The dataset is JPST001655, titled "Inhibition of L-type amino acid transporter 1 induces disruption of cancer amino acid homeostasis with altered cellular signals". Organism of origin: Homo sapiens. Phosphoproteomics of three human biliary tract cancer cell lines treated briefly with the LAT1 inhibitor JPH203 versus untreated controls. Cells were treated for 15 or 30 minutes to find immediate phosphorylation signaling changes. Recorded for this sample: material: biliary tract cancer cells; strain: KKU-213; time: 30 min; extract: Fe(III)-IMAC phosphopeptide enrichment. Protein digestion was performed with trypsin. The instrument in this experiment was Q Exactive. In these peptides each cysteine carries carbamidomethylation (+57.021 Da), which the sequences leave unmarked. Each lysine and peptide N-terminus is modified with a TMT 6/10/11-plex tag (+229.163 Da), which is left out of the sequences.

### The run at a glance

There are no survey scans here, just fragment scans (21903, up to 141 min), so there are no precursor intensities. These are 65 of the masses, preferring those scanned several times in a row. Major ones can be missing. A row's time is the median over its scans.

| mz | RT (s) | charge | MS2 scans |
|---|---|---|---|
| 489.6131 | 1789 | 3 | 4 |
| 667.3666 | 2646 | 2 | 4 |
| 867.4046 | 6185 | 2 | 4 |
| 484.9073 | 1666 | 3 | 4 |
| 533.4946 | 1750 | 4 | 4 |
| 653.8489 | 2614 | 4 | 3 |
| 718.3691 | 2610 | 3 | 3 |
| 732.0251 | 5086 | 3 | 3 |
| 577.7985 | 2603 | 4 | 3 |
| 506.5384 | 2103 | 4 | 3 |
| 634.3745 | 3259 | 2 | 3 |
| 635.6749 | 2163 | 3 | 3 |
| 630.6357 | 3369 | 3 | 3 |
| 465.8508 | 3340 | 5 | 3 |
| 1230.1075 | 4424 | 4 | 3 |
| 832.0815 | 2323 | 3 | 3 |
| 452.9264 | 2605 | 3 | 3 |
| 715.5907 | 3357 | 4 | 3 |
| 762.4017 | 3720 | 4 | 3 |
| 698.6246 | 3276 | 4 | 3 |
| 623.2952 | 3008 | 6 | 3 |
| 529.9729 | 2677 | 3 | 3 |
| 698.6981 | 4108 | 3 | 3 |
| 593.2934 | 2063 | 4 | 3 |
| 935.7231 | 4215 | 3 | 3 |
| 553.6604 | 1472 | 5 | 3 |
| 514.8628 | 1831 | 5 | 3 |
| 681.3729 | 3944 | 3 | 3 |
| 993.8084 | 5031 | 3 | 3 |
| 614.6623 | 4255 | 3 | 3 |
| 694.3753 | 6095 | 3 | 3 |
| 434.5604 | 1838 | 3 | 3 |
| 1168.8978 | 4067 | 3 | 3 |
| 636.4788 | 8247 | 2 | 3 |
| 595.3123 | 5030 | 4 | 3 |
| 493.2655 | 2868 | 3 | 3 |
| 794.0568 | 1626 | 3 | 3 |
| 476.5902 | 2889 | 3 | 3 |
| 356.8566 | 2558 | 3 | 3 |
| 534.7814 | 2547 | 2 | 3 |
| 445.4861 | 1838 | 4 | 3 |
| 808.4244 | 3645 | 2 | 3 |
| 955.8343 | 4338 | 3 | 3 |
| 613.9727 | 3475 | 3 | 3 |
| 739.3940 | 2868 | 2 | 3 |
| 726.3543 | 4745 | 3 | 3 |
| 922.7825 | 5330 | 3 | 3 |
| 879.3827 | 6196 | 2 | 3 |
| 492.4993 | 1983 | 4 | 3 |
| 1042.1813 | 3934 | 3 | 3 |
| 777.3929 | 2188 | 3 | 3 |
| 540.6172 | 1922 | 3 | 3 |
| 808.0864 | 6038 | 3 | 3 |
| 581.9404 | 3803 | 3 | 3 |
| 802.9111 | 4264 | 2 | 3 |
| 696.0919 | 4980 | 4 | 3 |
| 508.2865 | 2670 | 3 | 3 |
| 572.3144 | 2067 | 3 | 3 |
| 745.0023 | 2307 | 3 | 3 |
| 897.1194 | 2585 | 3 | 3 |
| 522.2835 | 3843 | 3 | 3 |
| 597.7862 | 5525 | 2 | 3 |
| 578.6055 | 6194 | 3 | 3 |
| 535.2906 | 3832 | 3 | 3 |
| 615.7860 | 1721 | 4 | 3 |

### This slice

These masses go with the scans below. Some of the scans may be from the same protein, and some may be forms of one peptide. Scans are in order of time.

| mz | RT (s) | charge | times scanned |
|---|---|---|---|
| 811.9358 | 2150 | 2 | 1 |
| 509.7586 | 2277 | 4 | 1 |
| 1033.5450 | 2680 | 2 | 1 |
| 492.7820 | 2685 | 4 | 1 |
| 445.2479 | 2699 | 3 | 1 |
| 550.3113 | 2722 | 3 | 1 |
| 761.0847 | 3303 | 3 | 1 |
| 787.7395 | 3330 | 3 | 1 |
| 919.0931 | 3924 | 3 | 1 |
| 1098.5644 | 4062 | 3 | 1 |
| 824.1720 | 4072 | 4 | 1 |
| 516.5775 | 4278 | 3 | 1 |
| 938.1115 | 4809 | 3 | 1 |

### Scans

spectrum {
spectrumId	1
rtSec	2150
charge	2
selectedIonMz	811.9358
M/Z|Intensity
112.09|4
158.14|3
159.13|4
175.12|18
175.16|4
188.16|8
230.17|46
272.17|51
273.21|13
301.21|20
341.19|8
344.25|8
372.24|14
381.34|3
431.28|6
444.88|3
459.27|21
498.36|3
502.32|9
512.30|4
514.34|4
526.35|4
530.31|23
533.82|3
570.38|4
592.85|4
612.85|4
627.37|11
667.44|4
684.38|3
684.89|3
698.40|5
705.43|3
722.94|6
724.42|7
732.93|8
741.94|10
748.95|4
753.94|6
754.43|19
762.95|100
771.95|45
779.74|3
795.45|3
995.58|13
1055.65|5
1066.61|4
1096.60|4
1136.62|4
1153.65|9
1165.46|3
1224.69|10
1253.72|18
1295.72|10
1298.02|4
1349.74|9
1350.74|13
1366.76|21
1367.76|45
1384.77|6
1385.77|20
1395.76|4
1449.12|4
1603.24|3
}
ID: AASAPAKES[Phospho]PR (99%)
Explained peaks:
- precursor-H3PO4++, 762.95
- y2+, 272.17
- tag ion, 230.17
- b4+, 530.31
- b3+, 459.27
- b1+, 301.21
- b9-H3PO4+, 1253.72
- y1+, 175.12
- b2+, 372.24
- y7-H3PO4+, 995.58
- a1+, 273.21
- b5+, 627.37
- y10-H3PO4+, 1224.69
- y9-H3PO4+, 1153.65
- a4+, 502.32
- y3-H3PO4+, 341.19
- a2+, 344.25
- a3+, 431.28
- b7+, 1055.65
- b6+, 698.40
- Imm-R-NH3, 112.09
- b4-H2O+, 512.30
- y10-H3PO4++, 612.85
- b8++, 592.85
- internal PAK, 526.35
- y8-H3PO4++, 533.82

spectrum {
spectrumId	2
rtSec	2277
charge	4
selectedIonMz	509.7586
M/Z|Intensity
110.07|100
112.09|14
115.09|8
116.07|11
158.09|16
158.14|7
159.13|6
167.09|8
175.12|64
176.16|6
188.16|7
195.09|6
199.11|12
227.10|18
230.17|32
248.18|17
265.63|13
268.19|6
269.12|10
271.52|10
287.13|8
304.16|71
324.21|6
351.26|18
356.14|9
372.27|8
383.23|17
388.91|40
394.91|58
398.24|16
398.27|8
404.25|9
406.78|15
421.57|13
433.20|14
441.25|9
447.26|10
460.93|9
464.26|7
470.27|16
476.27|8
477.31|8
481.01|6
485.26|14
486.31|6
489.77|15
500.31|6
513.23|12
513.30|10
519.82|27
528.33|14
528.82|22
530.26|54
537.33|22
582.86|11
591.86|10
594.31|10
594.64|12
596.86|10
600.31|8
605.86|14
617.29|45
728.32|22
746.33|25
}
ID: KRS[Phospho]WGHESPEER (99%)
Explained peaks:
- Imm-H, 110.07
- y2+, 304.16
- y1+, 175.12
- y4+, 530.26
- y5+, 617.29
- tag ion, 230.17
- y6+, 746.33
- y6-H2O+, 728.32
- internal PE, 227.10
- y1-NH3+, 158.09
- b3-H3PO4++, 406.78
- b5-H3PO4++, 528.33
- y3+, 433.20
- precursor-H3PO4++++, 485.26
- Imm-R-NH3, 112.09
- y4++, 265.63
- y4-NH3+, 513.23
- internal PE-CO, 199.11
- b6-H3PO4++, 596.86
- internal PEE, 356.14
- b2++, 372.27
- internal GH-CO, 167.09
- y2-NH3+, 287.13
- internal GH, 195.09

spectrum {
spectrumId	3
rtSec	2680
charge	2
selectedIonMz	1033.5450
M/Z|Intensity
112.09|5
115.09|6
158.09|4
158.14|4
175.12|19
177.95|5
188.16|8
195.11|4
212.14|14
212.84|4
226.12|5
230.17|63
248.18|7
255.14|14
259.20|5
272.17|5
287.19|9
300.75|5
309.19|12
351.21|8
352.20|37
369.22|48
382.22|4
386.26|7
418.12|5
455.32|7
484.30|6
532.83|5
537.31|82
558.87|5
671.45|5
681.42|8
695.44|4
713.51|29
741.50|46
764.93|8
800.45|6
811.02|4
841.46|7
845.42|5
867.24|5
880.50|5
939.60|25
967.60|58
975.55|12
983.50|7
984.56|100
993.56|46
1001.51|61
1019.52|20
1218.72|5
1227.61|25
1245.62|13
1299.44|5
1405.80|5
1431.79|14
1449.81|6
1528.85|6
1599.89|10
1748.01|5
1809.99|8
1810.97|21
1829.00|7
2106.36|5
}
ID: GPKPEPPGSGS[Phospho]PAPPR (95%); or GPKPEPPGS[Phospho]GSPAPPR (5%)
The site of the modification is ambiguous.
Explained peaks, taking the likeliest candidate:
- precursor-H3PO4++, 984.56
- y5+, 537.31
- tag ion, 230.17
- y11-H3PO4+, 1001.51
- b5+, 967.60
- y3+, 369.22
- b3+, 741.50
- y3-NH3+, 352.20
- a3+, 713.51
- a5+, 939.60
- y13-H3PO4+, 1227.61
- y1+, 175.12
- y2-NH3+, 255.14
- b11-H3PO4+, 1431.79
- b13-H3PO4+, 1599.89
- b1+, 287.19
- b12-H3PO4++, 764.93
- y3-H2O+, 351.21
- internal PKPE, 681.42
- internal PK, 455.32
- y15-H3PO4++, 841.46
- b12-H3PO4+, 1528.85
- b13-H3PO4++, 800.45
- b8+, 1218.72
- a1+, 259.20
- y2+, 272.17
- Imm-R-NH3, 112.09
- internal PP, 195.11
- y1-NH3+, 158.09

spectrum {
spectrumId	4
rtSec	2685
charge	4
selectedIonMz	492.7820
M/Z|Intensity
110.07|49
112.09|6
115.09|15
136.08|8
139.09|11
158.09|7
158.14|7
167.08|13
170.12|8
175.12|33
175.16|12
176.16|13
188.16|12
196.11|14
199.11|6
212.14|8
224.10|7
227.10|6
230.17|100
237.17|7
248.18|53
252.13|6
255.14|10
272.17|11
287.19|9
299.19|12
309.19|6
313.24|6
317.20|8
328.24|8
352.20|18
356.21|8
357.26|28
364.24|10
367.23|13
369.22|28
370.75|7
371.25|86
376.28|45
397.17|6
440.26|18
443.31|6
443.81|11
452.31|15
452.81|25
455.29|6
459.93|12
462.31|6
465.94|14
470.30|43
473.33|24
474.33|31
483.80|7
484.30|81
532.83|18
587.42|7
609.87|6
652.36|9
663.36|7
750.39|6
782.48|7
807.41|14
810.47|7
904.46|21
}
Relative to scan 3, the neutral mass is about 97.98 Da lighter. Shared peaks include scan 3's b1+, y1+, y2+ and y3+.
ID: GPKPEPPGSGS[Dehydrated]PAPPR (65%); or GPKPEPPGS[Dehydrated]GSPAPPR (20%)
The site of the modification is ambiguous.
Explained peaks, taking the likeliest candidate:
- tag ion, 230.17
- b3++, 371.25
- b5++, 484.30
- y1+, 175.12
- y3+, 369.22
- y10+, 904.46
- y4+, 440.26
- y3-NH3+, 352.20
- b6++, 532.83
- y9+, 807.41
- y2+, 272.17
- y2-NH3+, 255.14
- b1+, 287.19
- y1-NH3+, 158.09
- y7+, 663.36
- internal GS[Dehydrated]P, 224.10
- internal PPG, 252.13
- b8++, 609.87
- y8+, 750.39
- Imm-R-NH3, 112.09

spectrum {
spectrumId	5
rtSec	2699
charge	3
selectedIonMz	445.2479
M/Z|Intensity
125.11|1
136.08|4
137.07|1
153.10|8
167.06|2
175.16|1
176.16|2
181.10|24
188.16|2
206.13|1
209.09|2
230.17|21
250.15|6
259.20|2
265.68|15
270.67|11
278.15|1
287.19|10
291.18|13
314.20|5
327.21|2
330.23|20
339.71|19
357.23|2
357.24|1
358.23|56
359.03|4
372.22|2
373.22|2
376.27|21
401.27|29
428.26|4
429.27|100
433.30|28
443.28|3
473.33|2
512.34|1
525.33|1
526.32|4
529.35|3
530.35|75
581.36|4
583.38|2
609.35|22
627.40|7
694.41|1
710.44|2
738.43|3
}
ID: GAAPT[Phospho]PPGK (99%)
Explained peaks:
- b3+, 429.27
- y3+, 530.35
- b2+, 358.23
- a3+, 401.27
- y2+, 433.30
- b5-H3PO4+, 609.35
- y1+, 376.27
- tag ion, 230.17
- a2+, 330.23
- y3++, 265.68
- b1+, 287.19
- y4+, 627.40
- y4++, 314.20
- b4+, 526.32
- a1+, 259.20
- y5-H3PO4+, 710.44
- y3-H2O+, 512.34

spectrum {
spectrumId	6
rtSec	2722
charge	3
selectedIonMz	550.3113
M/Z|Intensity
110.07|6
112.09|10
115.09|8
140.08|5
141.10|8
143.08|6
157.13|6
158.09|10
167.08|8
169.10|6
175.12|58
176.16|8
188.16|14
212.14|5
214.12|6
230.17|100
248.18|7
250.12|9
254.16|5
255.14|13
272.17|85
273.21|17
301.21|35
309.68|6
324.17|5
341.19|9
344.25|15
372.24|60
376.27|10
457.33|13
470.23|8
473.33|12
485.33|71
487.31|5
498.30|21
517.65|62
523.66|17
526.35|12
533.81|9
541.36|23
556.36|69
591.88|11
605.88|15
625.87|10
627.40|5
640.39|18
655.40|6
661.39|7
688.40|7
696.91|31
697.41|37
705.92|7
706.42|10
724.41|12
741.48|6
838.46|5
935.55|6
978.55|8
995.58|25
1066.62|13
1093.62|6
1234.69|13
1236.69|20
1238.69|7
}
ID: AALAPAKES[Phospho]PR (99%)
Explained peaks:
- tag ion, 230.17
- y2+, 272.17
- b3+, 485.33
- b4+, 556.36
- precursor-H3PO4+++, 517.65
- b2+, 372.24
- y1+, 175.12
- b1+, 301.21
- y7-H3PO4+, 995.58
- b7++, 541.36
- y7-H3PO4++, 498.30
- b9-H3PO4++, 640.39
- a1+, 273.21
- b8++, 605.88
- a2+, 344.25
- a3+, 457.33
- y8-H3PO4+, 1066.62
- y2-NH3+, 255.14
- internal PAK, 526.35
- y10-H3PO4++, 625.87
- Imm-R-NH3, 112.09
- y1-NH3+, 158.09
- y3-H3PO4+, 341.19
- y8-H3PO4++, 533.81
- internal AP-CO, 141.10
- y4-H3PO4+, 470.23
- internal AP, 169.10
- internal PAKE, 655.40
- internal KE, 487.31
- y2-H2O+, 254.16

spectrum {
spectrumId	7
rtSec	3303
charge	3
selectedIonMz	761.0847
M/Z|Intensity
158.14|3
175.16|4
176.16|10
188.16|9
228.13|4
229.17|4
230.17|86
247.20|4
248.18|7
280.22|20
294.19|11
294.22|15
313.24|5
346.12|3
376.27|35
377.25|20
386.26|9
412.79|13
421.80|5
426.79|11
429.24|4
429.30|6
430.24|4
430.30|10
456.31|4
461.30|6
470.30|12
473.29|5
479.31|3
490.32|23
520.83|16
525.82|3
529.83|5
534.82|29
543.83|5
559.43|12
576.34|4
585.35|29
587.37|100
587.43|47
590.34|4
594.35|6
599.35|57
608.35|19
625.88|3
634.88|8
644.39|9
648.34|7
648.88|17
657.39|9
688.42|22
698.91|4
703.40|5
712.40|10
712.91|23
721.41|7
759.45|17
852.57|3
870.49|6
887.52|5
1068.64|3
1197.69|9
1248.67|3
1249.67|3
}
ID: KPS[Phospho]VSEEVQATPNK (95%); or KPSVS[Phospho]EEVQATPNK (5%)
The site of the modification is ambiguous.
Explained peaks, taking the likeliest candidate:
- y3+, 587.37
- tag ion, 230.17
- b7-H3PO4++, 599.35
- b1+, 587.43
- y1+, 376.27
- b6-H3PO4++, 534.82
- y2+, 490.32
- b9-H3PO4++, 712.91
- y4+, 688.42
- b3-H3PO4++, 377.25
- b8-H3PO4++, 648.88
- y5+, 759.45
- b1++, 294.22
- a1+, 559.43
- b5-H3PO4++, 470.30
- b4-H3PO4++, 426.79
- y3++, 294.19
- b7-H3PO4+, 1197.69
- b7++, 648.34
- y6-NH3+, 870.49
- y6+, 887.52
- y2-NH3+, 473.29
- internal VQ, 228.13
- b6-H3PO4+, 1068.64
- b4-H3PO4+, 852.57
- internal SEE, 346.12

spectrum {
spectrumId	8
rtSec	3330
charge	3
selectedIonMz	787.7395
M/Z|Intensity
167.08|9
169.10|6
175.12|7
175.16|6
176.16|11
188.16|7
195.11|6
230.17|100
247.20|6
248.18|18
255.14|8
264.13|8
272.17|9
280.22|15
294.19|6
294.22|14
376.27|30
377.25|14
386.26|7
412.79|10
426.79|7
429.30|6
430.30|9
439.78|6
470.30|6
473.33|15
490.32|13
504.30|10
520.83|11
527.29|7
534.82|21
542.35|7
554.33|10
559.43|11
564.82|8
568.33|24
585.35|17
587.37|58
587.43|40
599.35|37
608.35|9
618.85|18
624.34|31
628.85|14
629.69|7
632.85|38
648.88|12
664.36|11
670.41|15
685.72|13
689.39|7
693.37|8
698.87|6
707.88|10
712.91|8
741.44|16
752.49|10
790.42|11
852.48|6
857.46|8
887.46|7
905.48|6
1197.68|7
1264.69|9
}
Compared with scan 7, this peptide measures about 79.96 Da heavier. Recurring here: scan 7's b1+, b1++, y1+, y2+, y3+ and y3++.
ID: KPS[Phospho]VSEEVQAT[Phospho]PNK (90%); or KPSVS[Phospho]EEVQAT[Phospho]PNK (5%)
The site of the modification is ambiguous.
Explained peaks, taking the likeliest candidate:
- tag ion, 230.17
- y3+, 587.37
- b1+, 587.43
- b7-H3PO4++, 599.35
- y1+, 376.27
- b6-H3PO4++, 534.82
- y5-H3PO4+, 741.44
- y4-H3PO4+, 670.41
- b1++, 294.22
- b3-H3PO4++, 377.25
- y2+, 490.32
- b8-H3PO4++, 648.88
- a1+, 559.43
- b9-H3PO4++, 712.91
- b4-H3PO4++, 426.79
- b7-H3PO4+, 1197.68
- b12-H3PO4++, 887.46
- y3++, 294.19
- b5-H3PO4++, 470.30

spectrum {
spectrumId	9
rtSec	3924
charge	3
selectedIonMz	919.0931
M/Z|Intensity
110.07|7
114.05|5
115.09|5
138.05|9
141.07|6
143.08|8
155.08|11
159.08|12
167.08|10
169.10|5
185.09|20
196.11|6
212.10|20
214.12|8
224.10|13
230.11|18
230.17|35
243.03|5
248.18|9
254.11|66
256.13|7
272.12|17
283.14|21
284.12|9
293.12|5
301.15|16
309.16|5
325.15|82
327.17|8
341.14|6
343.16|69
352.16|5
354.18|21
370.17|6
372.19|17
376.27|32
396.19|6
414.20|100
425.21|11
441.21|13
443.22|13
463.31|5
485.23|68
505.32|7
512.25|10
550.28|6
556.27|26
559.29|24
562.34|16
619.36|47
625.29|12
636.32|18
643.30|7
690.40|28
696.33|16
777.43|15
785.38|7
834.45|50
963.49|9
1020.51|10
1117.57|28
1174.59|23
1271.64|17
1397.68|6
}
ID: not identified

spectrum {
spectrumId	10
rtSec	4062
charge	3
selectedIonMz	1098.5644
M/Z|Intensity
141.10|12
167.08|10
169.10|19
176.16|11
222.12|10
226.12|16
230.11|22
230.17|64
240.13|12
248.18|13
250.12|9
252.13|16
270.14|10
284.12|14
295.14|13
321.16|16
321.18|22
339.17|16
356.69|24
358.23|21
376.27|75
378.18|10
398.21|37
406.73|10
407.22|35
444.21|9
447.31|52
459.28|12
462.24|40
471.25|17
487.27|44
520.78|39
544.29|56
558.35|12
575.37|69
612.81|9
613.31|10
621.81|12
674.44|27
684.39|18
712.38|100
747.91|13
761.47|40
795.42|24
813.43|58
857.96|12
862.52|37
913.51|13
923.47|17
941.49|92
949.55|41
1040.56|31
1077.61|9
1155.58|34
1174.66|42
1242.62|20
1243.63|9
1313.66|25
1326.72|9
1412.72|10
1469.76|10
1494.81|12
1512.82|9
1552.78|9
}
ID: QEGPATQVDSAVGTLPATS[Phospho]PQSTSVQAK (80%); or QEGPATQVDSAVGTLPAT[Phospho]SPQSTSVQAK (10%); or QEGPATQVDSAVGT[Phospho]LPATSPQSTSVQAK (5%)
The site of the modification is ambiguous.
Explained peaks, taking the likeliest candidate:
- b5+, 712.38
- b7+, 941.49
- y1+, 376.27
- y3+, 575.37
- tag ion, 230.17
- b6+, 813.43
- b3+, 544.29
- y2+, 447.31
- b2+, 487.27
- y9+, 1174.66
- y7+, 949.55
- y5+, 761.47
- y6+, 862.52
- b9+, 1155.58
- b8+, 1040.56
- y4+, 674.44
- b11+, 1313.66
- b6-H2O+, 795.42
- internal TQ, 230.11
- b1+, 358.23
- b10+, 1242.62
- internal PA, 169.10
- a5+, 684.39
- b7-H2O+, 923.47
- internal PAT-H2O, 252.13
- internal PQ, 226.12
- internal EGP, 284.12
- y3-NH3+, 558.35
- internal PA-CO, 141.10
- a2+, 459.28
- b12+, 1412.72
- internal PAT, 270.14
- b14-H2O+, 1552.78
- y13-H3PO4+, 1512.82
- y8+, 1077.61
- internal TQVD, 444.21

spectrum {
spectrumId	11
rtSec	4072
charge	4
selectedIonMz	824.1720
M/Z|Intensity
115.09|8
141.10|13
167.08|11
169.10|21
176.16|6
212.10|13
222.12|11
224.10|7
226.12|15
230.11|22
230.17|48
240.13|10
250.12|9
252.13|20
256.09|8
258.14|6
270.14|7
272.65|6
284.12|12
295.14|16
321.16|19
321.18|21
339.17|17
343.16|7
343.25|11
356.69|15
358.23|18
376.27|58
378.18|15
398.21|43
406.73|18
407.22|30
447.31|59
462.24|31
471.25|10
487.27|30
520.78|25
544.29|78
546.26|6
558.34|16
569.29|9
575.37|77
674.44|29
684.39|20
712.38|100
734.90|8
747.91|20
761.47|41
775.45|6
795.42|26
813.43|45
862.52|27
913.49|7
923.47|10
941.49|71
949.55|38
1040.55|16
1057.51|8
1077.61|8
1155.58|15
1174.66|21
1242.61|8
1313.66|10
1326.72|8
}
ID: QEGPATQVDSAVGTLPATS[Phospho]PQSTSVQAK (65%); or QEGPATQVDSAVGT[Phospho]LPATSPQSTSVQAK (20%); or QEGPATQVDSAVGTLPAT[Phospho]SPQSTSVQAK (10%)
The site of the modification is ambiguous.
Explained peaks, taking the likeliest candidate:
- b5+, 712.38
- b3+, 544.29
- y3+, 575.37
- b7+, 941.49
- y2+, 447.31
- y1+, 376.27
- tag ion, 230.17
- b6+, 813.43
- y5+, 761.47
- y7+, 949.55
- b2+, 487.27
- y4+, 674.44
- y6+, 862.52
- b6-H2O+, 795.42
- internal TQ, 230.11
- internal PA, 169.10
- y9+, 1174.66
- internal PAT-H2O, 252.13
- a5+, 684.39
- b1+, 358.23
- y3-NH3+, 558.34
- b8+, 1040.55
- b9+, 1155.58
- internal PQ, 226.12
- internal TQ-H2O, 212.10
- internal PA-CO, 141.10
- internal EGP, 284.12
- internal SAV-H2O, 240.13
- b11+, 1313.66
- b7-H2O+, 923.47
- y8+, 1077.61
- b10+, 1242.61
- internal PAT, 270.14
- internal QVD, 343.16
- internal SAV, 258.14

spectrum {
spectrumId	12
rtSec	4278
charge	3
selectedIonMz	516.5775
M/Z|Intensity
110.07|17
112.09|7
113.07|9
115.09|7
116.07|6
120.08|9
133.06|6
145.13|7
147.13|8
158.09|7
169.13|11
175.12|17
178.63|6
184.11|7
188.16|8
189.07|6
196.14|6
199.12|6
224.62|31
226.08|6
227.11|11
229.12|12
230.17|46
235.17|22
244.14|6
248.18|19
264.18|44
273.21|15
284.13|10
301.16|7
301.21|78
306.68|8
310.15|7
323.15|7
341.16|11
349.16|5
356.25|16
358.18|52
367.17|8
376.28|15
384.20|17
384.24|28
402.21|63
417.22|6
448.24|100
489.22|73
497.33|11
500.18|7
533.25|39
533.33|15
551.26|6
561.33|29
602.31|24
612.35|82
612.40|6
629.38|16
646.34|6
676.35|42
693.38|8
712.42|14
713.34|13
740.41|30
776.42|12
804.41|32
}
ID: AM[Oxidation]LDQLMGTS[Phospho]R (90%); or AM[Oxidation]LDQLMGT[Phospho]SR (5%)
The site of the modification is ambiguous.
Explained peaks, taking the likeliest candidate:
- b2+, 448.24
- b4-CH4SO+, 612.35
- b1+, 301.21
- y4-H3PO4+, 402.21
- tag ion, 230.17
- b4+, 676.35
- y5-H3PO4+, 533.25
- b5+, 804.41
- b5-CH4SO+, 740.41
- b3+, 561.33
- b2-CH4SO+, 384.24
- y1+, 175.12
- a3+, 533.33
- a1+, 273.21
- a5+, 776.42
- b3-CH4SO+, 497.33
- y1-NH3+, 158.09
- Imm-R-NH3, 112.09
- y4+, 500.18
- y6-H3PO4+, 646.34
- y2-H3PO4+, 244.14

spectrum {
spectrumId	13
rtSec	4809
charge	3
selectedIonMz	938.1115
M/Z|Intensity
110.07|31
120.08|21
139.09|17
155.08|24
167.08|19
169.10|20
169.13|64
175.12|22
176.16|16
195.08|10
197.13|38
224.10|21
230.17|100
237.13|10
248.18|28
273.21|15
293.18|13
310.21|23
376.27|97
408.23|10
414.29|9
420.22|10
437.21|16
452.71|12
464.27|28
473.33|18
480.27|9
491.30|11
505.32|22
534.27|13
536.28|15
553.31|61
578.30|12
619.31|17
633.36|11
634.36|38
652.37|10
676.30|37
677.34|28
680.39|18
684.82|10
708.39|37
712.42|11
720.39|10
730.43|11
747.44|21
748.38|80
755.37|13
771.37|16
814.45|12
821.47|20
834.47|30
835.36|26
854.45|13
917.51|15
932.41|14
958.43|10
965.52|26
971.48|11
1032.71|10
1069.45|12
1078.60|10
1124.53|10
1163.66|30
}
ID: unknown

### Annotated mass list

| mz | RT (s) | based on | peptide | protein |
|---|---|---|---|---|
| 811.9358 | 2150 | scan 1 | AASAPAKES[Phospho]PR | TCOF1 |
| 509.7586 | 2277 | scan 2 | KRS[Phospho]WGHESPEER | GPATCH8 |
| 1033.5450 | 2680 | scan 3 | GPKPEPPGSGS[Phospho]PAPPR (site uncertain) | GPATCH8 |
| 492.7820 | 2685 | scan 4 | GPKPEPPGSGS[Dehydrated]PAPPR (site uncertain) | GPATCH8 |
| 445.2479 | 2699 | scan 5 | GAAPT[Phospho]PPGK | TCOF1 |
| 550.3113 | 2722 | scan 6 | AALAPAKES[Phospho]PR | TCOF1 |
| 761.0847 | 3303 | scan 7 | KPS[Phospho]VSEEVQATPNK (site uncertain) | GPATCH8 |
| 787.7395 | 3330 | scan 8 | KPS[Phospho]VSEEVQAT[Phospho]PNK (site uncertain) | GPATCH8 |
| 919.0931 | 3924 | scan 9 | no label | - |
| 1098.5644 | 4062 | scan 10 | QEGPATQVDSAVGTLPATS[Phospho]PQSTSVQAK (site uncertain) | a variant or close relative of TCOF1 |
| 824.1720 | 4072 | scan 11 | QEGPATQVDSAVGTLPATS[Phospho]PQSTSVQAK (site uncertain) | a variant or close relative of TCOF1 |
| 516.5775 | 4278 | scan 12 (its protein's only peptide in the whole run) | AM[Oxidation]LDQLMGTS[Phospho]R (site uncertain) | LUC7L2 (rests on one peptide) |
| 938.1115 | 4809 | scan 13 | no label | - |

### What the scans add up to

- Scans 1, 5, 6, 10 and 11: 4 peptides of Treacle protein (TCOF1, Q13428) or of its close relatives.
- Scans 2, 3, 4, 7 and 8: 3 peptides of G patch domain-containing protein 8 (GPATCH8, Q9UKJ3). These scans cover residues 730-745, 1007-1018 and 1105-1118 of its 1502 residues.